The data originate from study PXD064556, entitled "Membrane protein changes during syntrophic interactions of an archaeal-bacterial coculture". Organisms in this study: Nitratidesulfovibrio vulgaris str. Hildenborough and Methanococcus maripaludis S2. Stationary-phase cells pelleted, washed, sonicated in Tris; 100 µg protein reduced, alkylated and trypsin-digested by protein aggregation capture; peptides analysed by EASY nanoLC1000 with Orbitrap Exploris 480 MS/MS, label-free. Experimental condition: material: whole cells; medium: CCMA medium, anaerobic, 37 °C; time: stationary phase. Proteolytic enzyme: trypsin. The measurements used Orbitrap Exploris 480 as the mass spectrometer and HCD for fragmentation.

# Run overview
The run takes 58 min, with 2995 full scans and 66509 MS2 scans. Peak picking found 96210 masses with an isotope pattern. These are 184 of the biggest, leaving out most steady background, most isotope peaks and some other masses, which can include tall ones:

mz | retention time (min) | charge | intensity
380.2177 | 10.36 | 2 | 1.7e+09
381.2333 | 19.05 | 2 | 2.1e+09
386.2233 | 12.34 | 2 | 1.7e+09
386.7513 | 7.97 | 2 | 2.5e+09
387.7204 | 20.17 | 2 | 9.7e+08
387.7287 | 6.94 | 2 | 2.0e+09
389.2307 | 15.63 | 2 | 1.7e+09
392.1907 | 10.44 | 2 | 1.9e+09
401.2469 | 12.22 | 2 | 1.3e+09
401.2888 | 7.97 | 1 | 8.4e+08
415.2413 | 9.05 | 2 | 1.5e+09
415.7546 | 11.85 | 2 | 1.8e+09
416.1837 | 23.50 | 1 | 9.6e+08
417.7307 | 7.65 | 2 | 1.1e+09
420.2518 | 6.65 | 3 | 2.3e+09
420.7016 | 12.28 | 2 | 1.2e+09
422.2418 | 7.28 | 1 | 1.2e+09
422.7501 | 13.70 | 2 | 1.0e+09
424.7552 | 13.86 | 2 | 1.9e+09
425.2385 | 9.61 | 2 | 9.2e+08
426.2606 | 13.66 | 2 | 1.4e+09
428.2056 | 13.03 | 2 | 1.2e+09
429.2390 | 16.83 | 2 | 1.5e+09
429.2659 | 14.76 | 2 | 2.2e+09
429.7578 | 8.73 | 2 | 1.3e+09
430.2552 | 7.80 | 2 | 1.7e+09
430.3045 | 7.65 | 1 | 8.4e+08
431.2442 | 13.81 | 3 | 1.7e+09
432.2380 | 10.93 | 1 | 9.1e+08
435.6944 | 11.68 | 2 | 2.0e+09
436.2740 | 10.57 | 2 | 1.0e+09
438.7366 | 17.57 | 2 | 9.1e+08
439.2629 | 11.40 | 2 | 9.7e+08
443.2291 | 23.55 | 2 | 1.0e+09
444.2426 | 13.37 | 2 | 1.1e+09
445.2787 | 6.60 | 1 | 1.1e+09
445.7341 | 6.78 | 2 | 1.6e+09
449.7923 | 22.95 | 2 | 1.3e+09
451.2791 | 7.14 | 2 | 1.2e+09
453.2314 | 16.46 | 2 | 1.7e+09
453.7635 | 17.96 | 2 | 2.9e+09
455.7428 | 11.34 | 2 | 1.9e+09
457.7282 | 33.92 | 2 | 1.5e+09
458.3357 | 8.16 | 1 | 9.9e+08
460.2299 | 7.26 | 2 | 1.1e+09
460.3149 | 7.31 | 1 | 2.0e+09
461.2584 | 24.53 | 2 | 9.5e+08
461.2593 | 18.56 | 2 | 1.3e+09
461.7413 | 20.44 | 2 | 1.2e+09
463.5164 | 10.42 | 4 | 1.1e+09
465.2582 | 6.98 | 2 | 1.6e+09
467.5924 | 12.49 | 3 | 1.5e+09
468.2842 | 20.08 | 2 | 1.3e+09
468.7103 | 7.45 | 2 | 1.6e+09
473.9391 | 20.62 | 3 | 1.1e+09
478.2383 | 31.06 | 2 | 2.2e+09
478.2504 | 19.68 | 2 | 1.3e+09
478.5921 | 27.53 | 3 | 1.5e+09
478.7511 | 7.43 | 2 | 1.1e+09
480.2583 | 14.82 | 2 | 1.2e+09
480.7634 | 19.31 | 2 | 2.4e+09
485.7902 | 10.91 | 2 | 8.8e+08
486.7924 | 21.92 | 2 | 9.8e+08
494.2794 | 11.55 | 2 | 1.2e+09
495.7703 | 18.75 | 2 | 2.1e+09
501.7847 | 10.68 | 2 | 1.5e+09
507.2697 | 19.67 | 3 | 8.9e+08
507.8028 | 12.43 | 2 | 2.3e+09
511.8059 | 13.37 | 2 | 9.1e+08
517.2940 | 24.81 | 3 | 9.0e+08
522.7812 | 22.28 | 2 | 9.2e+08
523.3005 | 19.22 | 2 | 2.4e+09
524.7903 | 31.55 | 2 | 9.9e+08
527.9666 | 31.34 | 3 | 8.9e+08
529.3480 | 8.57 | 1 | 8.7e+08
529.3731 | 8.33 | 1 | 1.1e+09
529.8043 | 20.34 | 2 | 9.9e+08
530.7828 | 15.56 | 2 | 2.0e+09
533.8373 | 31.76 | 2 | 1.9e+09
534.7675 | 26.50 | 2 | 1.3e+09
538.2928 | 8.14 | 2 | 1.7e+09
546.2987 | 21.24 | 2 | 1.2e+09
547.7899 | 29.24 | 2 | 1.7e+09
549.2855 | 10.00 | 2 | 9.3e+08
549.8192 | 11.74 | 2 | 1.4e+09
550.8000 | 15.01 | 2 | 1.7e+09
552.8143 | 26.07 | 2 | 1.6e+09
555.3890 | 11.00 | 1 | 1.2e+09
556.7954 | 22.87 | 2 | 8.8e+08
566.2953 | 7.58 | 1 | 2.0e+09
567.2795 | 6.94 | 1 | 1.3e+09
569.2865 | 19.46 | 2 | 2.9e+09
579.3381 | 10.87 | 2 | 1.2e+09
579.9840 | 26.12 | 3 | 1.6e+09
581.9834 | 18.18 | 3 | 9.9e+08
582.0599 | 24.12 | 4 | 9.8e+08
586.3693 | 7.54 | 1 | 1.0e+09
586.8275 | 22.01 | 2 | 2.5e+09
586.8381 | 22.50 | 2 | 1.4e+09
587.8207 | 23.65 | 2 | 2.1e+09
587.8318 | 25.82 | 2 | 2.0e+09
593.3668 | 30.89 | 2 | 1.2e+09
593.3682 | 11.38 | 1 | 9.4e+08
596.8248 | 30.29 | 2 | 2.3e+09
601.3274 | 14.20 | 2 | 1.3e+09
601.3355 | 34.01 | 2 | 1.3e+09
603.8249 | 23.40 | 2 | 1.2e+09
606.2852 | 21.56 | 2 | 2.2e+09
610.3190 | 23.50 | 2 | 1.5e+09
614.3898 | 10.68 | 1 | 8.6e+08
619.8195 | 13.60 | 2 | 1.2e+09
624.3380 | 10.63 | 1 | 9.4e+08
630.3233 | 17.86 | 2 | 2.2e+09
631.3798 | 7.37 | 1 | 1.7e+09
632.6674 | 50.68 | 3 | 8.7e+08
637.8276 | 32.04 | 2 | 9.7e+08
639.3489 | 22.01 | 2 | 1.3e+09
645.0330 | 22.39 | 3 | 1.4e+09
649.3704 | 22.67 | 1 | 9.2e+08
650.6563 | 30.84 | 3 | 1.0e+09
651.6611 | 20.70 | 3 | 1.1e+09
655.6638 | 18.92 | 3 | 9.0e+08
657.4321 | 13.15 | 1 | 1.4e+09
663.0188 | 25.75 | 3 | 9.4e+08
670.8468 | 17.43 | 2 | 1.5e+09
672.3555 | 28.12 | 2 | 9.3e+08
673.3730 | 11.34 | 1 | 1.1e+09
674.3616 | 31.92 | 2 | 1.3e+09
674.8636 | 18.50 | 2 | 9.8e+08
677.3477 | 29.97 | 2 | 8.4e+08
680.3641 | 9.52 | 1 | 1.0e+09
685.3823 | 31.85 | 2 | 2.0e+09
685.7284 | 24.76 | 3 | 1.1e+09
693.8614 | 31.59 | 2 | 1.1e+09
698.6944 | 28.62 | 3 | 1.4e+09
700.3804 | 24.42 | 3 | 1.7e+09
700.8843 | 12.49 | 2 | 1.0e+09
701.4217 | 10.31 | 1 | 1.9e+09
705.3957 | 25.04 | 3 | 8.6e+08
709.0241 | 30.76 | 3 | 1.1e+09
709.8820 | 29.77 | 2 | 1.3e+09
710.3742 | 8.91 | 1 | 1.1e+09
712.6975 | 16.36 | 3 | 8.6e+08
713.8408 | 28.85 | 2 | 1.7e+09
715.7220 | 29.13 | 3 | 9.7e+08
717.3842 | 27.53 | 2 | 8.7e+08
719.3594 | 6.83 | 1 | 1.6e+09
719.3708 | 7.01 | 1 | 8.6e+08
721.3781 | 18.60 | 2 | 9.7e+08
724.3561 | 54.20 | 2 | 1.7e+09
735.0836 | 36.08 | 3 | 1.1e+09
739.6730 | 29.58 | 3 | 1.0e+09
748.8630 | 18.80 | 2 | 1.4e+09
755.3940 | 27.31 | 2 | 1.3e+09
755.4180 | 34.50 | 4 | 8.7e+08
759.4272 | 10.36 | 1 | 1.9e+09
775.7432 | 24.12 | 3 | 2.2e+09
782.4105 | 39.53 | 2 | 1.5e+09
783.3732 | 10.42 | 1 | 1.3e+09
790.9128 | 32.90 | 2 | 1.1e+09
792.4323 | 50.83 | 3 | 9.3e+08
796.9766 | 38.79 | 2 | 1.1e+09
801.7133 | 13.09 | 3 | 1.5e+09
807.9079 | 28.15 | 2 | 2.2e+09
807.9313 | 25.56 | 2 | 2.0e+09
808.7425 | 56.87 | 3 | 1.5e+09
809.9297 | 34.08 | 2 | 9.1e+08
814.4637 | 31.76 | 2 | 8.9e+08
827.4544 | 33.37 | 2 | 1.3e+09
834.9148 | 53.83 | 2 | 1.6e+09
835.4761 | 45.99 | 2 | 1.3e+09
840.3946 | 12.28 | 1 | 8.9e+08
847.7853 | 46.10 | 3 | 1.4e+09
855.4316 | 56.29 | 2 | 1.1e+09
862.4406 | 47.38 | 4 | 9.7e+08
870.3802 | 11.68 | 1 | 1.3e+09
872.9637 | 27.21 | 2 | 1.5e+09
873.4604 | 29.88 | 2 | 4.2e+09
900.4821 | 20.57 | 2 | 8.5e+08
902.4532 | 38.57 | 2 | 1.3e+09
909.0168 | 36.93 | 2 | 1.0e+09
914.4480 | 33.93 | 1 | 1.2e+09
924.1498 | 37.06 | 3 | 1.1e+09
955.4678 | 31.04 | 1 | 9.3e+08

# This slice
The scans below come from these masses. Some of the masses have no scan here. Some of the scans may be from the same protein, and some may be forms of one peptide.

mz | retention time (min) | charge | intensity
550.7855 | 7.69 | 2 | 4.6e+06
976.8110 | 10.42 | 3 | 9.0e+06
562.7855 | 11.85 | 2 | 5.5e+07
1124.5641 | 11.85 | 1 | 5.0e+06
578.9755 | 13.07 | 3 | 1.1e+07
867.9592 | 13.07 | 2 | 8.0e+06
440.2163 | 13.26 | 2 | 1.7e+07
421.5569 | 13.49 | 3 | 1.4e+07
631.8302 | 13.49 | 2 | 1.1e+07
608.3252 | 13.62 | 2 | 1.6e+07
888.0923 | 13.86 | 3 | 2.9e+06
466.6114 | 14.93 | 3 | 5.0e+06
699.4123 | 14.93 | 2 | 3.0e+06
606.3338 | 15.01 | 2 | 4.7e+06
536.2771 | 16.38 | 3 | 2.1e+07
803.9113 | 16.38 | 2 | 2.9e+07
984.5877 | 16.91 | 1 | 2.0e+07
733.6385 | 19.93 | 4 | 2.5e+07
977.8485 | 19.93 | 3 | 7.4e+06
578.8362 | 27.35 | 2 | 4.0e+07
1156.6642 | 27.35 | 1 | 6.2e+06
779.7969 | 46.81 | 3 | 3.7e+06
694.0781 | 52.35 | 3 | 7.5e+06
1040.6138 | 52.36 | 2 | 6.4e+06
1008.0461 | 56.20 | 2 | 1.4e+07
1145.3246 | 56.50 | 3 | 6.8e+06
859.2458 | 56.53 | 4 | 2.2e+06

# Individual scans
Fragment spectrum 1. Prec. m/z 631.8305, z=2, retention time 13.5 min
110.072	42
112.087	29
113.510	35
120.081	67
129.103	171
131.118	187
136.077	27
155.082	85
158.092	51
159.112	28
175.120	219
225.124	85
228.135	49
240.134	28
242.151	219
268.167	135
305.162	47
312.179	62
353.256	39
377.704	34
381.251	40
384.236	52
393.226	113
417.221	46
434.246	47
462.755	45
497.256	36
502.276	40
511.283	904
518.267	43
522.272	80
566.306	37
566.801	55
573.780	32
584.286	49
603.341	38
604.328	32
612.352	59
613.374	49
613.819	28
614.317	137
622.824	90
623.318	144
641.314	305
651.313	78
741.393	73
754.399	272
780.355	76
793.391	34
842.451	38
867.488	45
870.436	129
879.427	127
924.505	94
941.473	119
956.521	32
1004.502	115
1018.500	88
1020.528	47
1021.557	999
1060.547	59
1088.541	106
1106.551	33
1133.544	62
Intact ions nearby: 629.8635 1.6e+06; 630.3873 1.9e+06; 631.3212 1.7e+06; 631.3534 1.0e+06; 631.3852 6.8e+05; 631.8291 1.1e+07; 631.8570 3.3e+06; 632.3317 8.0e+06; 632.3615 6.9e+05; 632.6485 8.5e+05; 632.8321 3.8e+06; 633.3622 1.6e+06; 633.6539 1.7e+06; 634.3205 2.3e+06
Top candidate: VQRVEEEAFR
Assignment confidence: very high
From: Protein translocase subunit SecA (secA, Q72DV4, Nitratidesulfovibrio vulgaris)
Peak identities:
mz,ion
175.120,y1
393.226,y3
522.272,y4
651.313,y5
780.355,y6
879.427,y7
518.267,y8^2
228.135,b2
384.236,b3
612.352,b5
741.393,b6
870.436,b7
941.473,b8
1088.541,b9
158.092,y1-17
305.162,y2-17
1018.500,y8-17
573.780,y9-17^2
1060.547,a9
622.824,precursor-18^2
623.318,precursor-17^2
112.087,imm R-17
120.081,imm F
Likely interfering peptide: LQPGIIGSHANR (2+, m/z 631.86): b2 242.151, y4 497.256, y6 641.314, y7 754.399, y8 867.488, y9 924.505, y10 1021.557

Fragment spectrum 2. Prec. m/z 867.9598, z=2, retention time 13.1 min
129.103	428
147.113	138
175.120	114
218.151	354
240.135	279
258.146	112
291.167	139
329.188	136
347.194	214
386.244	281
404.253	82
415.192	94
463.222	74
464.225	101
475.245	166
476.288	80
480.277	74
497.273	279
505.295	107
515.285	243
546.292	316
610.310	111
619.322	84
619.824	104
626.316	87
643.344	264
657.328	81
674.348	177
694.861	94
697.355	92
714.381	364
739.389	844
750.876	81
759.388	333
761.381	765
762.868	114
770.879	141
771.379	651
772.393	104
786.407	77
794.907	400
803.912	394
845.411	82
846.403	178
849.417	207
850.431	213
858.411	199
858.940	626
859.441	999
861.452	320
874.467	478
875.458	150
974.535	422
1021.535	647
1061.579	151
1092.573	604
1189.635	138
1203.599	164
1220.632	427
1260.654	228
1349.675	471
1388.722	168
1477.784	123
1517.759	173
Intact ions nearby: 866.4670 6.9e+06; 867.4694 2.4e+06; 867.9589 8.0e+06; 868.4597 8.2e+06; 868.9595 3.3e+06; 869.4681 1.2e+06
Top candidate: KEKEQAFLSQAQEAK
Assignment confidence: very high
From: Flagellar motor switch protein FliN (fliN, Q72G17, Nitratidesulfovibrio vulgaris)
Peak identities:
mz,ion
147.113,y1
218.151,y2
347.194,y3
546.292,y5
674.348,y6
761.381,y7
874.467,y8
1021.535,y9
1092.573,y10
1220.632,y11
1349.675,y12
1477.784,y13
739.389,y13^2
803.912,y14^2
258.146,b2
386.244,b3
515.285,b4
643.344,b5
714.381,b6
861.452,b7
974.535,b8
1189.635,b10
1260.654,b11
1388.722,b12
694.861,b12^2
1517.759,b13
759.388,b13^2
794.907,b14^2
129.103,y1-18
657.328,y6-17
1203.599,y11-17
240.135,b2-18
497.273,b4-18
626.316,b5-17
697.355,b6-17
750.876,b13-17^2
859.441,precursor-17^2

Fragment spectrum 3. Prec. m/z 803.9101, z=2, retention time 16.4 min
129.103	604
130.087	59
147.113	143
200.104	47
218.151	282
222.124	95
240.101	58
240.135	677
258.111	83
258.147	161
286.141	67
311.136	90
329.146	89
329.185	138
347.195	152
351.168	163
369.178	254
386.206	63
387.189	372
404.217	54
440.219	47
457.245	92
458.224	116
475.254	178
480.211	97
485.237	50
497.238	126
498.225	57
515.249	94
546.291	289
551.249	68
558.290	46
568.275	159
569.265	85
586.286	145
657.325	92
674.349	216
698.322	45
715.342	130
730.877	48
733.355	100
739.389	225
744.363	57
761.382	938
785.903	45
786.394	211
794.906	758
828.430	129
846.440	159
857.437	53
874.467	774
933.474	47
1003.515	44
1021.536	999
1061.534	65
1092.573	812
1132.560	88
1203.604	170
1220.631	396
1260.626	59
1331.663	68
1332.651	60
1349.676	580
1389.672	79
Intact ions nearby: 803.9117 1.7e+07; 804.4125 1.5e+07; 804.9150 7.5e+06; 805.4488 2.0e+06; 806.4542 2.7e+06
Relative to scan 2, this peptide measures about 128.10 Da lighter. The peaks in common include that scan's y6, y7, y8, y9, y10, y11, y12 and y13^2. Shifted by that mass: that scan's b3 to 258.147 (b2 here), b4 to 387.189 (b3 here), b5 to 515.249 (b4 here), b6 to 586.286 (b5 here), b7 to 733.355 (b6 here).
Top candidate: EKEQAFLSQAQEAK
Assignment confidence: very high
From: Flagellar motor switch protein FliN (fliN, Q72G17, Nitratidesulfovibrio vulgaris)
Peak identities:
mz,ion
147.113,y1
218.151,y2
347.195,y3
475.254,y4
546.291,y5
674.349,y6
761.382,y7
874.467,y8
1021.536,y9
1092.573,y10
1220.631,y11
1349.676,y12
739.389,y13^2
258.147,b2
387.189,b3
515.249,b4
586.286,b5
733.355,b6
846.440,b7
933.474,b8
1061.534,b9
1132.560,b10
1260.626,b11
1389.672,b12
129.103,y1-18
130.087,y1-17
329.185,y3-18
457.245,y4-18
458.224,y4-17
657.325,y6-17
744.363,y7-17
857.437,y8-17
1203.604,y11-17
1331.663,y12-18
1332.651,y12-17
730.877,y13-17^2
240.135,b2-18
369.178,b3-18
497.238,b4-18
498.225,b4-17
568.275,b5-18
569.265,b5-17
715.342,b6-18
828.430,b7-18
558.290,a5
794.906,precursor-18^2
200.104,internal-QA
258.111,internal-EQ
311.136,internal-EQA-18
329.146,internal-EQA
386.206,internal-KEQ

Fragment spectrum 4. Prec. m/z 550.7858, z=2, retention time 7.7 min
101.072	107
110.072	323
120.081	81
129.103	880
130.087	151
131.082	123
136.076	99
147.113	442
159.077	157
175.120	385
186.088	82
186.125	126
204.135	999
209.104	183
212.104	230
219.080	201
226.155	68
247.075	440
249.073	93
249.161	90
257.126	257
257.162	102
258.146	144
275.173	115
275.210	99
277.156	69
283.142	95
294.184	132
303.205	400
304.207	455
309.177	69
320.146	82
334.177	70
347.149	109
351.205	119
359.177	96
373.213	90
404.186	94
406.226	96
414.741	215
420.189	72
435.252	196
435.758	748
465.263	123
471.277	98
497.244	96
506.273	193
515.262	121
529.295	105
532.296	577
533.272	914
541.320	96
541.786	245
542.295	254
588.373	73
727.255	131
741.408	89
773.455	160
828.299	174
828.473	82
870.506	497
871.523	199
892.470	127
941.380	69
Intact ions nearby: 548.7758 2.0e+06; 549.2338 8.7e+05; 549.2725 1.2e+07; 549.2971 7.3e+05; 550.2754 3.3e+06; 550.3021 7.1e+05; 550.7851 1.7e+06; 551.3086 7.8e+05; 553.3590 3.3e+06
Top candidate: AHTITEEATK
Assignment confidence: very low
From: Restriction endonuclease type I HsdR N-terminal domain-containing protein (DVU_2837, Q727L8, Nitratidesulfovibrio vulgaris), if the peptide is right
Peak identities:
mz,ion
147.113,y1
892.470,y8
515.262,y9^2
209.104,b2
129.103,y1-18
130.087,y1-17
506.273,b5-18
541.786,precursor-18^2
110.072,imm H

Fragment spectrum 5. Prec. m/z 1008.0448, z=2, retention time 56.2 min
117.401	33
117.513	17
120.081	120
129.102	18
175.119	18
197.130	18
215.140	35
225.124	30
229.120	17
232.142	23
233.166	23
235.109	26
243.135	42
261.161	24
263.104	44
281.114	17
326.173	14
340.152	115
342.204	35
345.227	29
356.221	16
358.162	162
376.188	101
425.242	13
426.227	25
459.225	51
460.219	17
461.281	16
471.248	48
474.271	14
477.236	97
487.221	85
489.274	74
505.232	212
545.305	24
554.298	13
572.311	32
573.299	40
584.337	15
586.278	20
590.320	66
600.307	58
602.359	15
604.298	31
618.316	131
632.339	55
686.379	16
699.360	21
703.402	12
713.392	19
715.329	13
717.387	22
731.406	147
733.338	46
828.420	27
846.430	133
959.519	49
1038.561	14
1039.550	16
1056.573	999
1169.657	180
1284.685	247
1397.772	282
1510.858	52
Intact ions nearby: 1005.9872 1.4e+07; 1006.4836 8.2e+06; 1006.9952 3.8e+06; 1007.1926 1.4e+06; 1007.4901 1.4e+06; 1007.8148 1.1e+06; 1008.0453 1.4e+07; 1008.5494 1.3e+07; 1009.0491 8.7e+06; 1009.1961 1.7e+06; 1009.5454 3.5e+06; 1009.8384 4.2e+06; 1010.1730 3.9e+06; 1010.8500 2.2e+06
Top candidate: ELDFILDIPLDVSAELGR
Assignment confidence: very high
From: Flagellar motor switch protein FliN (fliN, Q72G17, Nitratidesulfovibrio vulgaris)
Peak identities:
mz,ion
175.119,y1
232.142,y2
345.227,y3
474.271,y4
545.305,y5
632.339,y6
1397.772,y13
1510.858,y14
243.135,b2
358.162,b3
505.232,b4
618.316,b5
731.406,b6
846.430,b7
959.519,b8
1056.573,b9
1169.657,b10
1284.685,b11
1039.550,y10-17
225.124,b2-18
340.152,b3-18
487.221,b4-18
600.307,b5-18
713.392,b6-18
828.420,b7-18
1038.561,b9-18
215.140,a2
477.236,a4
590.320,a5
703.402,a6
229.120,internal-LD
233.166,internal-FI-28
235.109,internal-DF-28
261.161,internal-FI
263.104,internal-DF
326.173,internal-DIP
342.204,internal-ILD
376.188,internal-LDF
425.242,internal-PLDV
489.274,internal-LDFI
120.081,imm F

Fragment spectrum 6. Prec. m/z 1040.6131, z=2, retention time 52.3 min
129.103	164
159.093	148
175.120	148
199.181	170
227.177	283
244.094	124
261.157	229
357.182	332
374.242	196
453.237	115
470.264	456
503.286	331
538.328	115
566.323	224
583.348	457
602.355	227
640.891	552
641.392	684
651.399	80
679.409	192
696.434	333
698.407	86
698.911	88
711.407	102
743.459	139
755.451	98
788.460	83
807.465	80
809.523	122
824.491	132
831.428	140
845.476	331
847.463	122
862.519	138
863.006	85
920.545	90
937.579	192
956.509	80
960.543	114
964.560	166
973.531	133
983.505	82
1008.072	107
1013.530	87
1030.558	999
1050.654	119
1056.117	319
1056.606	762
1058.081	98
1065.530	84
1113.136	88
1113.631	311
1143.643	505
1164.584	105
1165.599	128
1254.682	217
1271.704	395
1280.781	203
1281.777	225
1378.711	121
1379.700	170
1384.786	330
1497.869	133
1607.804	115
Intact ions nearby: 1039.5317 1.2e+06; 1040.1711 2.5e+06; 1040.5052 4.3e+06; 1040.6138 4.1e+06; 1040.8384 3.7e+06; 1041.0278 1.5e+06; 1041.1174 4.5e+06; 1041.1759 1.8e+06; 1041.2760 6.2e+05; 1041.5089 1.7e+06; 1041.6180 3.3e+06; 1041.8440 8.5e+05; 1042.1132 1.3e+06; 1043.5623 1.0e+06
Top candidate: LLINELLQLGQGSVVELNK
Assignment confidence: very high
From: Flagellar motor switch protein FliN (fliN, Q72G17, Nitratidesulfovibrio vulgaris)
Peak identities:
mz,ion
261.157,y2
374.242,y3
503.286,y4
602.355,y5
788.460,y7
845.476,y8
973.531,y9
1030.558,y10
1143.643,y11
1271.704,y12
1384.786,y13
1497.869,y14
227.177,b2
583.348,b5
696.434,b6
809.523,b7
937.579,b8
1050.654,b9
129.103,y1-18
956.509,y9-17
1013.530,y10-17
1254.682,y12-17
566.323,b5-17
679.409,b6-17
920.545,b8-17
199.181,a2
244.094,internal-NE
470.264,internal-LINE

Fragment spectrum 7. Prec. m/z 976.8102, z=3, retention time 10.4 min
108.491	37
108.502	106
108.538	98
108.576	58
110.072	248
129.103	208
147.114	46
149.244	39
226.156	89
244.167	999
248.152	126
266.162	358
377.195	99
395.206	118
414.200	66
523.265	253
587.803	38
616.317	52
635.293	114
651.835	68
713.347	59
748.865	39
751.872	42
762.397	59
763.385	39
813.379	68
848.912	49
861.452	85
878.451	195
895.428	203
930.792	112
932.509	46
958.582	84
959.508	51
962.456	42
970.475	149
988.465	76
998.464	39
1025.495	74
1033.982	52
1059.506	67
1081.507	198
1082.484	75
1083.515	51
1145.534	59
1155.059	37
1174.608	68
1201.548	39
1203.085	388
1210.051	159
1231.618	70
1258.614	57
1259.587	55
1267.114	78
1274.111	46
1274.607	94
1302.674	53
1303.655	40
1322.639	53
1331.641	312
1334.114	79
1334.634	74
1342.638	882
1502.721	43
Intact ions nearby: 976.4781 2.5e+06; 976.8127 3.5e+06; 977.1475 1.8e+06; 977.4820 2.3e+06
Top candidate: HKEQPAAVAYSGGEAEAGPAQPHREDPK as its M+1 isotope
Assignment confidence: very high
From: Protein translocase subunit SecA (secA, Q72DV4, Nitratidesulfovibrio vulgaris)
Peak identities:
mz,ion
147.114,y1
244.167,y2
878.451,y7
1174.608,y10
587.803,y10^2
1231.618,y11
616.317,y11^2
1302.674,y12
651.835,y12^2
1502.721,y14
751.872,y14^2
998.464,y19^2
1033.982,y20^2
1083.515,y21^2
1203.085,y24^2
1267.114,y25^2
1331.641,y26^2
930.792,y27^3
266.162,b2
395.206,b3
523.265,b4
762.397,b7
861.452,b8
932.509,b9
713.347,b14^2
748.865,b15^2
813.379,b16^2
848.912,b17^2
1025.495,b21^2
1342.638,b26^2
129.103,y1-18
226.156,y2-18
763.385,y6-18
1145.534,y23-18^2
1258.614,y25-17^2
1322.639,y26-18^2
248.152,b2-18
377.195,b3-18
1334.114,b26-17^2
970.475,precursor-18^3
635.293,internal-PHRED
110.072,imm H

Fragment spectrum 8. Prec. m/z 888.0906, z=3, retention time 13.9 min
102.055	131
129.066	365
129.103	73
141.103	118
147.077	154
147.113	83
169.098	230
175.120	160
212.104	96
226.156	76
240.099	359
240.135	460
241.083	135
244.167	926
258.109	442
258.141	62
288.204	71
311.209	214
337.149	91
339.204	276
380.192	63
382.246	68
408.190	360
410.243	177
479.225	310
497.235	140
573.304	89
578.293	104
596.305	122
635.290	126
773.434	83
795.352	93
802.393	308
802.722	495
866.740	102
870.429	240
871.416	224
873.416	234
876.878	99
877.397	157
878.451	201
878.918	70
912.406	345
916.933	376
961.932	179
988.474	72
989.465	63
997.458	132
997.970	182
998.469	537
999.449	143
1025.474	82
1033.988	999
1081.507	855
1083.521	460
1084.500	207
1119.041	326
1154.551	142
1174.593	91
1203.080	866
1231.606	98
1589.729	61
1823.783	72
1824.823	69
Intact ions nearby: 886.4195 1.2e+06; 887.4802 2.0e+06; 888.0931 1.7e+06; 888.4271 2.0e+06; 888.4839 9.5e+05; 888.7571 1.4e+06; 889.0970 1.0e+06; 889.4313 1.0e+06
Top candidate: EQPAAVAYSGGEAEAGPAQPHREDPK
Assignment confidence: very high
From: Protein translocase subunit SecA (secA, Q72DV4, Nitratidesulfovibrio vulgaris)
Peak identities:
mz,ion
147.113,y1
244.167,y2
878.451,y7
1174.593,y10
1231.606,y11
873.416,y17^2
916.933,y18^2
998.469,y19^2
1033.988,y20^2
1083.521,y21^2
1119.041,y22^2
1154.551,y23^2
1203.080,y24^2
802.393,y24^3
258.109,b2
497.235,b5
596.305,b6
129.103,y1-18
226.156,y2-18
1025.474,y20-17^2
240.099,b2-18
241.083,b2-17
337.149,b3-18
408.190,b4-18
479.225,b5-18
578.293,b6-18
102.055,a1
129.066,internal-AG
141.103,internal-PA-28
169.098,internal-PA
240.135,internal-PAA
339.204,internal-PAAV
410.243,internal-PAAVA
573.304,internal-PAAVAY
635.290,internal-PHRED
802.722,y24^3 M+1

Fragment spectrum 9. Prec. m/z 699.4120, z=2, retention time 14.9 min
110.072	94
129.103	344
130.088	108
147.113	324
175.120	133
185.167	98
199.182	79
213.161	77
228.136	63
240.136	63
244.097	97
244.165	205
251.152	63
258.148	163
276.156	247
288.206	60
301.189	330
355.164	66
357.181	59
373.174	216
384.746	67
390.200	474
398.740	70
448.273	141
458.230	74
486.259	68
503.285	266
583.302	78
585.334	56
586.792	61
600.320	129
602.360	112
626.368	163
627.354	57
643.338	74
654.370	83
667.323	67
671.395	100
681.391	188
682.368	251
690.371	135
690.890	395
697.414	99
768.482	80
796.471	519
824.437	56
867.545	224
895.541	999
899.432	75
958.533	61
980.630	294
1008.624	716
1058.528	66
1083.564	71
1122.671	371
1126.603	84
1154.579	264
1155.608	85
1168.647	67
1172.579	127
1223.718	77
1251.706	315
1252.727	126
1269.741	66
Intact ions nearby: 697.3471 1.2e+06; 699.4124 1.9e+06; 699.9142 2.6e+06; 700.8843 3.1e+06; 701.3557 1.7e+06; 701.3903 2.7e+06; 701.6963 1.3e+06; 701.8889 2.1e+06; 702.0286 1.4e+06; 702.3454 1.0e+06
Top candidate: LVARGEAVVINEK
Assignment confidence: very high
From: Flagellar motor switch protein FliN (fliN, Q72G17, Nitratidesulfovibrio vulgaris)
Peak identities:
mz,ion
147.113,y1
276.156,y2
390.200,y3
503.285,y4
958.533,y9
213.161,b2
626.368,b6
796.471,b8
398.740,b8^2
895.541,b9
448.273,b9^2
1008.624,b10
1122.671,b11
1251.706,b12
129.103,y1-18
130.088,y1-17
258.148,y2-18
373.174,y3-17
486.259,y4-17
1168.647,y11-17
185.167,a2
867.545,a9
980.630,a10
1223.718,a12
228.136,internal-IN
357.181,internal-INE

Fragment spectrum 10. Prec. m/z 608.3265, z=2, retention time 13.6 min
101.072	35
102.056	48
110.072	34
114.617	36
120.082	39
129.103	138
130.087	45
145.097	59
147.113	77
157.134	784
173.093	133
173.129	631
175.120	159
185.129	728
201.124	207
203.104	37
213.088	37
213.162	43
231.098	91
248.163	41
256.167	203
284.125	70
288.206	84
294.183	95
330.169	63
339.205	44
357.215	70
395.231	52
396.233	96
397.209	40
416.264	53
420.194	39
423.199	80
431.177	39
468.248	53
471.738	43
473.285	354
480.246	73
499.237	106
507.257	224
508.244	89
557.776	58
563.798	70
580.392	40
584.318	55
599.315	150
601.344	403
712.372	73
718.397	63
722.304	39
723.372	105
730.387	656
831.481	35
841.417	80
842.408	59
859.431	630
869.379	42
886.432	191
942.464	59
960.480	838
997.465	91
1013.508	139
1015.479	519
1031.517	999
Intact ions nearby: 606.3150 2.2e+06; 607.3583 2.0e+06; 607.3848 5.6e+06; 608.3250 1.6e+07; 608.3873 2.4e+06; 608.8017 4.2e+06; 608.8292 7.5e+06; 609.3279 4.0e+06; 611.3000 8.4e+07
Top candidate: ALATEEQGQLR
Assignment confidence: very high
From: Flagellar motor switch protein FliN (fliN, Q72G17, Nitratidesulfovibrio vulgaris)
Peak identities:
mz,ion
175.120,y1
288.206,y2
416.264,y3
473.285,y4
601.344,y5
730.387,y6
859.431,y7
960.480,y8
1031.517,y9
185.129,b2
256.167,b3
357.215,b4
584.318,y5-17
712.372,y6-18
841.417,y7-18
842.408,y7-17
942.464,y8-18
471.738,y8-18^2
1013.508,y9-18
507.257,y9-18^2
563.798,y10-18^2
339.205,b4-18
468.248,b5-18
157.134,a2
599.315,precursor-18^2
145.097,internal-AT-28
173.093,internal-AT
203.104,internal-TE-28
213.088,internal-TE-18
231.098,internal-TE
431.177,internal-ATEE
101.072,imm Q
102.056,imm E

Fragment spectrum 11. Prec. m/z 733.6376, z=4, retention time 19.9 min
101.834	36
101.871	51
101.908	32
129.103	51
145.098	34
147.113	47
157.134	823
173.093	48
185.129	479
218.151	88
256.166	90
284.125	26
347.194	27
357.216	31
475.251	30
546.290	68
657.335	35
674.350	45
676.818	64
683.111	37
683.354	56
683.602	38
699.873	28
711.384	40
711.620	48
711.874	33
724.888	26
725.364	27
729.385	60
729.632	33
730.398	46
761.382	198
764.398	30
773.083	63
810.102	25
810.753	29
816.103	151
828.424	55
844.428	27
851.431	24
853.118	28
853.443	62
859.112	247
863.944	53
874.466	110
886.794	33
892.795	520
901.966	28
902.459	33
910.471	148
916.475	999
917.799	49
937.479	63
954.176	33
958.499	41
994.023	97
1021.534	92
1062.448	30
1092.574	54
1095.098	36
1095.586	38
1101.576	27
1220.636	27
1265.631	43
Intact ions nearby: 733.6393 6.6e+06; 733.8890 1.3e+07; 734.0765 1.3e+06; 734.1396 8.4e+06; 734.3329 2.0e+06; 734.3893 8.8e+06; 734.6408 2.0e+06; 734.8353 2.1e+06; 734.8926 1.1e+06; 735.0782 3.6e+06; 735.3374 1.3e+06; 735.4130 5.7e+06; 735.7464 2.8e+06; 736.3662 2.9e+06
Relative to scan 2, the neutral mass is about 1196.62 Da heavier. Shared peaks include scan 2's y3, y5, y6, y7, y8, y9, y10 and y11.
Top candidate: ALATEEQGQLRKEKEQAFLSQAQEAK
Assignment confidence: very high
From: Flagellar motor switch protein FliN (fliN, Q72G17, Nitratidesulfovibrio vulgaris)
Peak identities:
mz,ion
147.113,y1
218.151,y2
347.194,y3
475.251,y4
546.290,y5
674.350,y6
761.382,y7
874.466,y8
1021.534,y9
1092.574,y10
1220.636,y11
711.384,y18^3
1095.098,y19^2
730.398,y19^3
773.083,y20^3
816.103,y21^3
859.112,y22^3
892.795,y23^3
916.475,y24^3
954.176,y25^3
185.129,b2
256.166,b3
357.216,b4
129.103,y1-18
157.134,a2
729.385,precursor-17^4
145.098,internal-AT-28
173.093,internal-AT
729.632,precursor-17^4 M+1

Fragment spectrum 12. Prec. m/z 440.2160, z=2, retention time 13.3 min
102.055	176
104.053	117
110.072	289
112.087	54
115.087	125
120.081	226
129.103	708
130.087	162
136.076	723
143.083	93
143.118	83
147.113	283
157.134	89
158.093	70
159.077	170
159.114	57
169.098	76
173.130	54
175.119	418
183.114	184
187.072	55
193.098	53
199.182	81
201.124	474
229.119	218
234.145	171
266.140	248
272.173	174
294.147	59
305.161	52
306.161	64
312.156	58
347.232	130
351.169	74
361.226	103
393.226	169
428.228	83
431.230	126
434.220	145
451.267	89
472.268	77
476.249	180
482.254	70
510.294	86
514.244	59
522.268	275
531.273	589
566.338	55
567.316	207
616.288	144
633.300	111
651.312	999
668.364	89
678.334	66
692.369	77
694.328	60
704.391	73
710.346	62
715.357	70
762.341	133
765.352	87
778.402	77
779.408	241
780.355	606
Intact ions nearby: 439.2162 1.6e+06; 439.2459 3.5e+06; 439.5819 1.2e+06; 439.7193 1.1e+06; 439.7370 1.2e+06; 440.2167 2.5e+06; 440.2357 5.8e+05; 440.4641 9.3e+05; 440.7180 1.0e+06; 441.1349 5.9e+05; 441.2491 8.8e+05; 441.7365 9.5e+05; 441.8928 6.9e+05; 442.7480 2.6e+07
Relative to scan 1, this peptide measures about 383.23 Da lighter. The peaks in common include that scan's y1, y3, y4, y5 and y6. Moved by the same mass: that scan's b5 to 229.119 (b2 here).
Top candidate: VEEEAFR
Assignment confidence: very high
From: Protein translocase subunit SecA (secA, Q72DV4, Nitratidesulfovibrio vulgaris)
Peak identities:
mz,ion
175.119,y1
393.226,y3
522.268,y4
651.312,y5
780.355,y6
229.119,b2
158.093,y1-17
305.161,y2-17
633.300,y5-18
762.341,y6-18
201.124,a2
102.055,imm E
112.087,imm R-17
120.081,imm F

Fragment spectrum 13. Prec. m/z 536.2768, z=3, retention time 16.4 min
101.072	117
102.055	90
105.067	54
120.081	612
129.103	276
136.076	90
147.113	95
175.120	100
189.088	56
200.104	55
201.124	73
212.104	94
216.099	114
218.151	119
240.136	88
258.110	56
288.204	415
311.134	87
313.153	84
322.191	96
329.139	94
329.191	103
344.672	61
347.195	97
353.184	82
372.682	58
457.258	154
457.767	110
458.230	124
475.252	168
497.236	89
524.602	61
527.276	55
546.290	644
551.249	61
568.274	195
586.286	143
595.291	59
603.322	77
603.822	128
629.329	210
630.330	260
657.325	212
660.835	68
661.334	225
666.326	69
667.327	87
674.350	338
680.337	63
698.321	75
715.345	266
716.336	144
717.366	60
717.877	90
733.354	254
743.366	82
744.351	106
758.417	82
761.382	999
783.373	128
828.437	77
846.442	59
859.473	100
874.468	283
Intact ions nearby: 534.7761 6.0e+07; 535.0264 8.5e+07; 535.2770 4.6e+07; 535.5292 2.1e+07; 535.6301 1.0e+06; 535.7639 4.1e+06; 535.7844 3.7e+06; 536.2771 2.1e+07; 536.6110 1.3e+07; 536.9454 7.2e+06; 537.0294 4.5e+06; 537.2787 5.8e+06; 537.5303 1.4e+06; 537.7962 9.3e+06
The same neutral mass as scan 3, at another charge and at about the same time. Recurring here: scan 3's y1, y2, y3, y4, y5, y6, y7 and y8.
Top candidate: EKEQAFLSQAQEAK
Assignment confidence: very high
From: Flagellar motor switch protein FliN (fliN, Q72G17, Nitratidesulfovibrio vulgaris)
Peak identities:
mz,ion
147.113,y1
218.151,y2
347.195,y3
475.252,y4
546.290,y5
674.350,y6
761.382,y7
874.468,y8
586.286,b5
733.354,b6
846.442,b7
129.103,y1-18
201.124,y2-17
458.230,y4-17
657.325,y6-17
743.366,y7-18
744.351,y7-17
372.682,y7-17^2
240.136,b2-18
497.236,b4-18
568.274,b5-18
715.345,b6-18
102.055,a1
200.104,internal-QA
216.099,internal-SQ
258.110,internal-EQ
101.072,imm Q
120.081,imm F

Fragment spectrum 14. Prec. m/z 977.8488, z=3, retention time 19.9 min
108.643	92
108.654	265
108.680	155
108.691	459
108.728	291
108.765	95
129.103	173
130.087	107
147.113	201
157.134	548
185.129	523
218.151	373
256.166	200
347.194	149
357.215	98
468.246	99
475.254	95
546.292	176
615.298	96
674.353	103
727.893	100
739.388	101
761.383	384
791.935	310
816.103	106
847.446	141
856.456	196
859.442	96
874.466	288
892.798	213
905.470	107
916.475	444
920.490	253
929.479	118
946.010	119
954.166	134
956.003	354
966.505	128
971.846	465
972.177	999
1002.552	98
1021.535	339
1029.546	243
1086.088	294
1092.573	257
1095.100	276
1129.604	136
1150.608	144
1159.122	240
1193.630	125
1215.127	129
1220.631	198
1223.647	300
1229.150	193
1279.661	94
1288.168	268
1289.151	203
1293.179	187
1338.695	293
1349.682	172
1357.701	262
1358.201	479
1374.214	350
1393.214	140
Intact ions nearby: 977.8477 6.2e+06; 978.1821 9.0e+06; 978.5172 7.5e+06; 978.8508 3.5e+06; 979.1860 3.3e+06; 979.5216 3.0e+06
Same neutral mass as scan 11, at another charge and at about the same time. The peaks in common include that scan's y8, y9, y10, y11, y19^2, y23^3, y24^3 and y25^3.
Top candidate: ALATEEQGQLRKEKEQAFLSQAQEAK
Assignment confidence: very high
From: Flagellar motor switch protein FliN (fliN, Q72G17, Nitratidesulfovibrio vulgaris)
Peak identities:
mz,ion
147.113,y1
218.151,y2
347.194,y3
475.254,y4
546.292,y5
674.353,y6
761.383,y7
874.466,y8
1021.535,y9
1092.573,y10
1220.631,y11
1349.682,y12
739.388,y13^2
946.010,y16^2
1002.552,y17^2
1095.100,y19^2
1159.122,y20^2
1223.647,y21^2
1288.168,y22^2
1338.695,y23^2
892.798,y23^3
1374.214,y24^2
916.475,y24^3
954.166,y25^3
185.129,b2
256.166,b3
357.215,b4
615.298,b6
727.893,b13^2
791.935,b14^2
856.456,b15^2
920.490,b16^2
956.003,b17^2
1029.546,b18^2
1086.088,b19^2
1129.604,b20^2
1193.630,b21^2
1229.150,b22^2
1293.179,b23^2
1357.701,b24^2
1393.214,b25^2
129.103,y1-18
130.087,y1-17
859.442,y15-17^2
1150.608,y20-17^2
1215.127,y21-17^2
1279.661,y22-17^2
468.246,b5-18
847.446,b15-18^2
157.134,a2
971.846,precursor-18^3
972.177,precursor-17^3
1358.201,b24^2 M+1

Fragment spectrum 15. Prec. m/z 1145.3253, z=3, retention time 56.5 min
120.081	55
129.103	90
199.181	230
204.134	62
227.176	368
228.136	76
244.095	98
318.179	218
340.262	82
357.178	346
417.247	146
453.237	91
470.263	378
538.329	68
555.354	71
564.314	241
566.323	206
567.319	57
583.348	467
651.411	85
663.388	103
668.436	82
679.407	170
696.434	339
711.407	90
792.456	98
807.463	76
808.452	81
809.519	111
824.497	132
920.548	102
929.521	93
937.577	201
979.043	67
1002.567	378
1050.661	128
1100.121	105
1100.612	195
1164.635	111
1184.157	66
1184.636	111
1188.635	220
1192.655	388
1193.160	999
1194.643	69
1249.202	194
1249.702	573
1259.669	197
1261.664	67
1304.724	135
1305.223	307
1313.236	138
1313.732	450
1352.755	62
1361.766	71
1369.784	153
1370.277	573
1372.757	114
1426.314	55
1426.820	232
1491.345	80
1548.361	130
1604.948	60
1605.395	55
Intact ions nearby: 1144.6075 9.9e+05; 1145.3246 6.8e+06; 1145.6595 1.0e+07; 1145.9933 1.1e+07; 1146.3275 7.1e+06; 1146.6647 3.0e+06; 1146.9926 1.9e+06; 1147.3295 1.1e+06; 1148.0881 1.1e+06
Against scan 6, the neutral mass is about 1353.74 Da heavier. Recurring here: that scan's b2, b5, b6, b7, b8 and b9.
Top candidate: LLINELLQLGQGSVVELNKLAGEPLEVFVNGK
Assignment confidence: very high
From: Flagellar motor switch protein FliN (fliN, Q72G17, Nitratidesulfovibrio vulgaris)
Peak identities:
mz,ion
204.134,y2
318.179,y3
417.247,y4
564.314,y5
663.388,y6
1002.567,y9
1188.635,y11
1259.669,y12
1372.757,y13
1100.121,y21^2
1192.655,y23^2
1249.202,y24^2
1313.236,y25^2
1369.784,y26^2
1426.314,y27^2
227.176,b2
340.262,b3
583.348,b5
696.434,b6
809.519,b7
937.577,b8
1050.661,b9
129.103,y1-18
1304.724,y25-17^2
566.323,b5-17
679.407,b6-17
920.548,b8-17
1426.820,b27-18^2
199.181,a2
555.354,a5
668.436,a6
228.136,internal-IN
244.095,internal-NE
357.178,internal-INE
470.263,internal-LINE
120.081,imm F
1193.160,y23^2 M+1
1305.223,y25-17^2 M+1

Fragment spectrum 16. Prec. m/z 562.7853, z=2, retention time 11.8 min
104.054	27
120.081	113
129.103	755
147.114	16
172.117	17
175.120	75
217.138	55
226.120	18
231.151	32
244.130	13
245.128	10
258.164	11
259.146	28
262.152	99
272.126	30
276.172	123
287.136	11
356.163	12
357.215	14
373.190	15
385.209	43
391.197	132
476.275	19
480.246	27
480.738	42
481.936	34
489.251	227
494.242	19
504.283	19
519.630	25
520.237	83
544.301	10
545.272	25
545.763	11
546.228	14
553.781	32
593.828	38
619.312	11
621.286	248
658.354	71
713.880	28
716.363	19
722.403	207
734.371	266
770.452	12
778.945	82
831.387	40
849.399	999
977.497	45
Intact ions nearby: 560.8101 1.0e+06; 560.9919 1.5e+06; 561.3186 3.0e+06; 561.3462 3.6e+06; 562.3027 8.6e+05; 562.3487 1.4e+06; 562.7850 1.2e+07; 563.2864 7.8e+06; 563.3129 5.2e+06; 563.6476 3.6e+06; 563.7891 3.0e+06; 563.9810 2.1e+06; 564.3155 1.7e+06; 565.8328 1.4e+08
Top candidate: FKDLTEESR
Assignment confidence: very high
From: Flagellar motor switch protein FliN (fliN, Q72G17, Nitratidesulfovibrio vulgaris)
Peak identities:
mz,ion
175.120,y1
262.152,y2
520.237,y4
621.286,y5
849.399,y7
977.497,y8
489.251,y8^2
276.172,b2
391.197,b3
504.283,b4
734.371,b6
245.128,y2-17
831.387,y7-18
480.246,y8-18^2
480.738,y8-17^2
258.164,b2-18
259.146,b2-17
373.190,b3-18
244.130,b4-17^2
716.363,b6-18
553.781,precursor-18^2
357.215,internal-KDL
120.081,imm F

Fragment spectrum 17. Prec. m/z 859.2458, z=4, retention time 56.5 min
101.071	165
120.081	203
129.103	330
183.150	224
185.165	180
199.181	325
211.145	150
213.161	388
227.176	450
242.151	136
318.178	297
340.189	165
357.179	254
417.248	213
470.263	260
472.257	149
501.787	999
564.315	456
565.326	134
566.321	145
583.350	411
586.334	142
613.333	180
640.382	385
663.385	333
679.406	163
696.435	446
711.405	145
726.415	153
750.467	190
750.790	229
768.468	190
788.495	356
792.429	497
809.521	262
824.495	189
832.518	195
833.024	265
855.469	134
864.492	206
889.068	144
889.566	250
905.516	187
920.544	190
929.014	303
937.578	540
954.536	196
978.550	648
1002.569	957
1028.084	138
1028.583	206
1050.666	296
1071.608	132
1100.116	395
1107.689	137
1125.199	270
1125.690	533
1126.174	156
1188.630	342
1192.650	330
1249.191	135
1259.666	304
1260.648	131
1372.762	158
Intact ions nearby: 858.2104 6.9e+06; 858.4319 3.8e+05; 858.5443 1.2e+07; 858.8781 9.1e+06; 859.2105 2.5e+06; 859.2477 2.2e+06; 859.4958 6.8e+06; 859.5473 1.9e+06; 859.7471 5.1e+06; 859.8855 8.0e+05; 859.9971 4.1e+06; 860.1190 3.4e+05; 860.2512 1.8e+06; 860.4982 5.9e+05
The same neutral mass as scan 15, in a different charge state and at about the same time. Recurring here: that scan's y6, y9, y11, y12, y13, y21^2, y23^2 and y24^2.
Top candidate: LLINELLQLGQGSVVELNKLAGEPLEVFVNGK
Assignment confidence: very high
From: Flagellar motor switch protein FliN (fliN, Q72G17, Nitratidesulfovibrio vulgaris)
Peak identities:
mz,ion
318.178,y3
417.248,y4
564.315,y5
663.385,y6
792.429,y7
905.516,y8
1002.569,y9
501.787,y9^2
1188.630,y11
1259.666,y12
1372.762,y13
864.492,y16^2
929.014,y17^2
978.550,y18^2
1028.084,y19^2
1071.608,y20^2
1100.116,y21^2
1192.650,y23^2
1249.191,y24^2
227.176,b2
583.350,b5
696.435,b6
809.521,b7
937.578,b8
1050.666,b9
1107.689,b10
129.103,y1-18
566.321,b5-17
679.406,b6-17
920.544,b8-17
199.181,a2
183.150,internal-PL-28
211.145,internal-PL
242.151,internal-LQ
340.189,internal-EPL
357.179,internal-INE
470.263,internal-LINE
101.071,imm Q
120.081,imm F
1028.583,y19^2 M+1

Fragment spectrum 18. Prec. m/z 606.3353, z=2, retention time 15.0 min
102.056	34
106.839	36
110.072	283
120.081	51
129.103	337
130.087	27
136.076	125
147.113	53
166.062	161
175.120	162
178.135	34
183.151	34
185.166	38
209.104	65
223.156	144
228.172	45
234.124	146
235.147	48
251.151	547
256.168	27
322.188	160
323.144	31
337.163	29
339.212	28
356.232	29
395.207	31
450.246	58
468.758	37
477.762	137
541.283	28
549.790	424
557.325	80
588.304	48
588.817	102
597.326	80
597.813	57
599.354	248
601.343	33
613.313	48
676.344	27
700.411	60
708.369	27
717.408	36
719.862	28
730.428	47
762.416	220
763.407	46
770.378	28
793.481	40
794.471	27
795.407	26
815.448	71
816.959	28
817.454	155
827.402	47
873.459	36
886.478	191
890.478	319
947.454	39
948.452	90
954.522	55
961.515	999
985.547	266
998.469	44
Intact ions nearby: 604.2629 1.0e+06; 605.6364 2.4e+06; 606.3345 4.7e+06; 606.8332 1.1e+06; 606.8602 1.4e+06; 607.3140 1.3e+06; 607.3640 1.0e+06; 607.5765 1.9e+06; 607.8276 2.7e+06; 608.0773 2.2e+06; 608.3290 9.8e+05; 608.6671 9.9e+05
Top candidate: LHAQYPVVER
Assignment confidence: very high
From: Exopolysaccharide production protein, putative (DVU_0670, Q72EA8, Nitratidesulfovibrio vulgaris)
Peak identities:
mz,ion
175.120,y1
599.354,y5
762.416,y6
890.478,y7
961.515,y8
549.790,y9^2
251.151,b2
322.188,b3
450.246,b4
613.313,b5
223.156,a2
597.326,precursor-18^2
209.104,internal-HA
337.163,internal-HAQ
102.056,imm E
110.072,imm H
136.076,imm Y
Likely interfering peptide: VKVADVNVVNR (2+, m/z 606.86): b2 228.172, y5 601.343, y6 700.411, y8 886.478, y9 985.547

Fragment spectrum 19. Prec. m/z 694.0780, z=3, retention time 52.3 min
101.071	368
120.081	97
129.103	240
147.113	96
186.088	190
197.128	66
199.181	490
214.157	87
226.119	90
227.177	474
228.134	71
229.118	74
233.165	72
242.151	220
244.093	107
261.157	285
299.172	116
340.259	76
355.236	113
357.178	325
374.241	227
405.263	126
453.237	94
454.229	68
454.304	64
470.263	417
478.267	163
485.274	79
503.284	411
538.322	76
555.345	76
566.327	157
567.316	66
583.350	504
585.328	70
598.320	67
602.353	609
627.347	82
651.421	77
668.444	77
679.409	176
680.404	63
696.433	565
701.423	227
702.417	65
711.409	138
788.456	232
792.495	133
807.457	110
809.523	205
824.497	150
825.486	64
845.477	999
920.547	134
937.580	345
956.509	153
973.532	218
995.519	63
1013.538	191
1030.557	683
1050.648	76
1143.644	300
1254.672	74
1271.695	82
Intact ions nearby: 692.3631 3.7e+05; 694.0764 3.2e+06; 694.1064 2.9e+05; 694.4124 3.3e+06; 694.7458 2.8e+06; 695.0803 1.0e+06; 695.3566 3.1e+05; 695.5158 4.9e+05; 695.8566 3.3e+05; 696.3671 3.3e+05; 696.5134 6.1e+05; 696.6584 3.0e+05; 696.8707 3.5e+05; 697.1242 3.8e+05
Same neutral mass as scan 6, at another charge and at about the same time. Shared peaks include scan 6's y4, y5, y7, y8, y9, y10, y11 and y12.
Top candidate: LLINELLQLGQGSVVELNK
Assignment confidence: very high
From: Flagellar motor switch protein FliN (fliN, Q72G17, Nitratidesulfovibrio vulgaris)
Peak identities:
mz,ion
147.113,y1
261.157,y2
374.241,y3
503.284,y4
602.353,y5
701.423,y6
788.456,y7
845.477,y8
973.532,y9
1030.557,y10
1143.644,y11
1271.695,y12
227.177,b2
340.259,b3
454.304,b4
583.350,b5
696.433,b6
809.523,b7
937.580,b8
129.103,y1-18
485.274,y4-18
585.328,y5-17
956.509,y9-17
478.267,y9-18^2
1013.538,y10-17
1254.672,y12-17
627.347,y12-18^2
566.327,b5-17
679.409,b6-17
792.495,b7-17
920.547,b8-17
199.181,a2
186.088,internal-GQ
214.157,internal-LQ-28
228.134,internal-IN
229.118,internal-VE
242.151,internal-LQ
244.093,internal-NE
299.172,internal-QLG
355.236,internal-LLQ
357.178,internal-INE
470.263,internal-LINE
101.071,imm Q

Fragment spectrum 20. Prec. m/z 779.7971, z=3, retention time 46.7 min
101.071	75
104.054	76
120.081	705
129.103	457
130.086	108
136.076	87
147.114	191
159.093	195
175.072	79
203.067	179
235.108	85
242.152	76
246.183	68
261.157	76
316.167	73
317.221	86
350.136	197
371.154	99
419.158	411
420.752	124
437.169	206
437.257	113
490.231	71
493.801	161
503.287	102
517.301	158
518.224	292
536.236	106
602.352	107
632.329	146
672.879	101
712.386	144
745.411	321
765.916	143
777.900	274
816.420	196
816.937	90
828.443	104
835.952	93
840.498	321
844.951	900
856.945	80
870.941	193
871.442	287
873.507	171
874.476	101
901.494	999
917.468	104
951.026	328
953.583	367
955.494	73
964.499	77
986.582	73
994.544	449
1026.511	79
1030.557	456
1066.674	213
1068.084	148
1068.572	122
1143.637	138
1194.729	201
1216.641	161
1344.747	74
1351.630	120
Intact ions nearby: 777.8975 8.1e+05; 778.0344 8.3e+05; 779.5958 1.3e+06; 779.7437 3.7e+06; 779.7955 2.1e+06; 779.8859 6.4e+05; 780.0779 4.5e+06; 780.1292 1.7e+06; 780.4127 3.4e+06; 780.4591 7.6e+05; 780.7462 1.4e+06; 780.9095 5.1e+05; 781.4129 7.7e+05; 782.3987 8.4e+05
Relative to scan 19, this peptide measures about 257.16 Da heavier. Shared peaks include that scan's y1, y2, y4, y5, y10 and y11. Moved by the same mass: scan 19's b5 to 840.498 (b7 here), b6 to 953.583 (b8 here), b7 to 1066.674 (b9 here), b8 to 1194.729 (b10 here).
Top candidate: TRLLINELLQLGQGSVVELNK
Assignment confidence: high
From: Flagellar motor switch protein FliN (fliN, Q72G17, Nitratidesulfovibrio vulgaris)
Peak identities:
mz,ion
147.114,y1
261.157,y2
503.287,y4
602.352,y5
1030.557,y10
1143.637,y11
840.498,b7
420.752,b7^2
953.583,b8
1066.674,b9
1194.729,b10
129.103,y1-18
130.086,y1-17
828.443,y8-17
101.071,imm Q
Likely interfering peptide: SDFSVIGTWKDDIKIDAEAVK (3+, m/z 779.74): b2 203.067, y2 246.183, y3 317.221, b3 350.136, b4 437.169, y5 517.301, b5 536.236, y6 632.329, y7 745.411, y8 873.507, y11 1216.641, y12 1344.747, b12 1351.630

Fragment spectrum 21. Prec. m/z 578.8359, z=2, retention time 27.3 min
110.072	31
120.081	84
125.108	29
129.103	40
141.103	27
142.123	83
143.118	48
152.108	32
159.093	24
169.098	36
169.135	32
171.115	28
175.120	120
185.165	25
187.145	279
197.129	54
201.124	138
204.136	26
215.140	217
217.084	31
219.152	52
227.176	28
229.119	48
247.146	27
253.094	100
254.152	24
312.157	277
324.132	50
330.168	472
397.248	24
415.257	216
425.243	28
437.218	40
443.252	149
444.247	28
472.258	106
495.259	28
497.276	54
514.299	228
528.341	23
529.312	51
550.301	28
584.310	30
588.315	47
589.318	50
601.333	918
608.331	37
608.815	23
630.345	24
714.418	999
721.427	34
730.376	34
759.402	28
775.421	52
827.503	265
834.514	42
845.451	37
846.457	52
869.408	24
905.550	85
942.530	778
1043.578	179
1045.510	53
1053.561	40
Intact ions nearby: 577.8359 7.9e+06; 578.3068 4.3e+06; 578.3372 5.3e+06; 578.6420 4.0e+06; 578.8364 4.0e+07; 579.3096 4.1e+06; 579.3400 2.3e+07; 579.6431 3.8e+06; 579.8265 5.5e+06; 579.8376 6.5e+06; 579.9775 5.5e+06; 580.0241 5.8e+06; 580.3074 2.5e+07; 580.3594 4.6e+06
Top candidate: LTDIISPIER
Assignment confidence: very high
From: Flagellar motor switch protein FliN (fliN, Q72G17, Nitratidesulfovibrio vulgaris)
Peak identities:
mz,ion
175.120,y1
514.299,y4
601.333,y5
714.418,y6
827.503,y7
942.530,y8
1043.578,y9
215.140,b2
330.168,b3
443.252,b4
497.276,y4-17
584.310,y5-17
197.129,b2-18
312.157,b3-18
425.243,b4-18
187.145,a2
415.257,a4
201.124,internal-IS
217.084,internal-TD
227.176,internal-II
229.119,internal-DI
Likely interfering peptide: DHALLISGFGK (2+, m/z 579.32): y2 204.136, b2 253.094, b3 324.132, b4 437.218, y5 495.259, b5 550.301, y7 721.427, y8 834.514, y9 905.550

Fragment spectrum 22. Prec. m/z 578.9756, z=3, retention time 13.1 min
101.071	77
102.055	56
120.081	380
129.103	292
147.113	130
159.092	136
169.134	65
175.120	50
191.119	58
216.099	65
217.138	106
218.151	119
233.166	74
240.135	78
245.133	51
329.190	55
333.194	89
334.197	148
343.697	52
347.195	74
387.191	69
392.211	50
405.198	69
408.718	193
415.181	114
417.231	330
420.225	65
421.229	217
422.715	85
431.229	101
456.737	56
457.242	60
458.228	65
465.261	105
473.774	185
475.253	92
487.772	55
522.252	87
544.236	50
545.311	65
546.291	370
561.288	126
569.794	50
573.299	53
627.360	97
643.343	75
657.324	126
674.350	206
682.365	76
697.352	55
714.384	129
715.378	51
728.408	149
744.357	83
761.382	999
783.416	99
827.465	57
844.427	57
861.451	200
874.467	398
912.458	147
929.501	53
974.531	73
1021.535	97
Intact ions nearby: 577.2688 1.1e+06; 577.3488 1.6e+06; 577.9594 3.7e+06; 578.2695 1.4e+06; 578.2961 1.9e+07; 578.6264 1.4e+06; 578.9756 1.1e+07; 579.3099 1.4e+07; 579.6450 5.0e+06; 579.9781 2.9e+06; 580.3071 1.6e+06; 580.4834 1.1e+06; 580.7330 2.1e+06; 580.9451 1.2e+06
The same neutral mass as scan 2, at another charge and at about the same time. Recurring here: scan 2's y1, y2, y3, y5, y6, y7, y8 and y9.
Top candidate: KEKEQAFLSQAQEAK
Assignment confidence: very high
From: Flagellar motor switch protein FliN (fliN, Q72G17, Nitratidesulfovibrio vulgaris)
Peak identities:
mz,ion
147.113,y1
218.151,y2
347.195,y3
475.253,y4
546.291,y5
674.350,y6
761.382,y7
874.467,y8
1021.535,y9
643.343,b5
714.384,b6
861.451,b7
431.229,b7^2
974.531,b8
487.772,b8^2
129.103,y1-18
457.242,y4-18
458.228,y4-17
657.324,y6-17
744.357,y7-17
240.135,b2-18
697.352,b6-17
844.427,b7-17
422.715,b7-17^2
573.299,precursor-17^3
216.099,internal-SQ
387.191,internal-EKE
101.071,imm Q
102.055,imm E
120.081,imm F

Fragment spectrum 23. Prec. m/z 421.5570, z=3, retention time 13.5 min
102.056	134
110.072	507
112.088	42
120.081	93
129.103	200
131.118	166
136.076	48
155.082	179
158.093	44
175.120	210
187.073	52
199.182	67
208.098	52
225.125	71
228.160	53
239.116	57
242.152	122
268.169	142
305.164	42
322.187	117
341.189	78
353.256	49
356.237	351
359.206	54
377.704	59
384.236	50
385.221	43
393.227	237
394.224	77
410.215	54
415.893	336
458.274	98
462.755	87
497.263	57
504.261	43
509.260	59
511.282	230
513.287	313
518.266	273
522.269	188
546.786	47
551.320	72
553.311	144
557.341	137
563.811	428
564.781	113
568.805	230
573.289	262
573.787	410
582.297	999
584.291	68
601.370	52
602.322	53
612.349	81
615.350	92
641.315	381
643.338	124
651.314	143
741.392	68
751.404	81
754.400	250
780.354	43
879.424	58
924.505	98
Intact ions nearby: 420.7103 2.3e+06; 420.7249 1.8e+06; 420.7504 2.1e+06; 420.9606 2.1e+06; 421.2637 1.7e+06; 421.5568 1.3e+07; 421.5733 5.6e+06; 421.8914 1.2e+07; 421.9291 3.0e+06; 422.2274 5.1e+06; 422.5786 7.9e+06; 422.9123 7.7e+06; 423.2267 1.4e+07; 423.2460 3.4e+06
The same neutral mass as scan 1, at another charge and at about the same time. Shared peaks include scan 1's b6, y1, y3, y4, y5, y6, y7 and y8^2.
Top candidate: VQRVEEEAFR
Assignment confidence: very high
From: Protein translocase subunit SecA (secA, Q72DV4, Nitratidesulfovibrio vulgaris)
Peak identities:
mz,ion
175.120,y1
322.187,y2
393.227,y3
522.269,y4
651.314,y5
780.354,y6
879.424,y7
518.266,y8^2
582.297,y9^2
384.236,b3
612.349,b5
741.392,b6
158.093,y1-17
305.164,y2-17
504.261,y4-18
509.260,y8-18^2
573.289,y9-18^2
573.787,y9-17^2
385.221,internal-RVE
102.056,imm E
112.088,imm R-17
120.081,imm F
Likely interfering peptide: LQPGIIGSHANR (3+, m/z 421.57): b2 242.152, y4 497.263, y5 584.291, y6 641.315, y7 754.400, y9 924.505

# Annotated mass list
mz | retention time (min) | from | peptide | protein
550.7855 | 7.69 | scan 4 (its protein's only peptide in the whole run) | AHTITEEATK (only a guess) | Restriction endonuclease type I HsdR N-terminal domain-containing protein (Q727L8), if the peptide is right (rests on one peptide)
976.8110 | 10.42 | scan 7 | HKEQPAAVAYSGGEAEAGPAQPHREDPK as its M+1 isotope | secA
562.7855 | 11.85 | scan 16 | FKDLTEESR | fliN
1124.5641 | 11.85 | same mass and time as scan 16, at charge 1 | FKDLTEESR | fliN
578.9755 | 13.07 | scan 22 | KEKEQAFLSQAQEAK | fliN
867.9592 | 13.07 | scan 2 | KEKEQAFLSQAQEAK | fliN
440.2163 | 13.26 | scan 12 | VEEEAFR | secA
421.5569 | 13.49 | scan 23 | VQRVEEEAFR | secA
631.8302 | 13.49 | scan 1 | VQRVEEEAFR | secA
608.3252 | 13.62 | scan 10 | ALATEEQGQLR | fliN
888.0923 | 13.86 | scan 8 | EQPAAVAYSGGEAEAGPAQPHREDPK | secA
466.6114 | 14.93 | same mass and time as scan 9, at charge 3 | LVARGEAVVINEK | fliN
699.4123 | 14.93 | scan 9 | LVARGEAVVINEK | fliN
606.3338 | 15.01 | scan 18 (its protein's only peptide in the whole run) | LHAQYPVVER | Exopolysaccharide production protein, putative (Q72EA8) (rests on one peptide)
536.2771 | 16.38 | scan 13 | EKEQAFLSQAQEAK | fliN
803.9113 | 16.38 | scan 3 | EKEQAFLSQAQEAK | fliN
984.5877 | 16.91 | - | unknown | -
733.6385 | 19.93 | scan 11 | ALATEEQGQLRKEKEQAFLSQAQEAK | fliN
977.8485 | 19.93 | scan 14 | ALATEEQGQLRKEKEQAFLSQAQEAK | fliN
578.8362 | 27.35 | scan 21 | LTDIISPIER | fliN
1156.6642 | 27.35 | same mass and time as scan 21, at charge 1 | LTDIISPIER | fliN
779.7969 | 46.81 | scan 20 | TRLLINELLQLGQGSVVELNK | fliN
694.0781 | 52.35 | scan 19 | LLINELLQLGQGSVVELNK | fliN
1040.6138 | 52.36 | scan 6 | LLINELLQLGQGSVVELNK | fliN
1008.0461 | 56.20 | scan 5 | ELDFILDIPLDVSAELGR | fliN
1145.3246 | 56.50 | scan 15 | LLINELLQLGQGSVVELNKLAGEPLEVFVNGK | fliN
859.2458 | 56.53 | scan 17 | LLINELLQLGQGSVVELNKLAGEPLEVFVNGK | fliN

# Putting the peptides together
- Scans 1, 7, 8, 12 and 23: 4 peptides of Protein translocase subunit SecA (secA, Q72DV4, Nitratidesulfovibrio vulgaris). These scans cover residues 775-812 of its 833 residues.
- Scans 2, 3, 5, 6, 9, 10, 11, 13, 14, 15, 16, 17, 19, 20, 21 and 22: 11 peptides of Flagellar motor switch protein FliN (fliN, Q72G17, Nitratidesulfovibrio vulgaris). These scans cover residues 43-77, 87-151 and 156-165 of its 170 residues.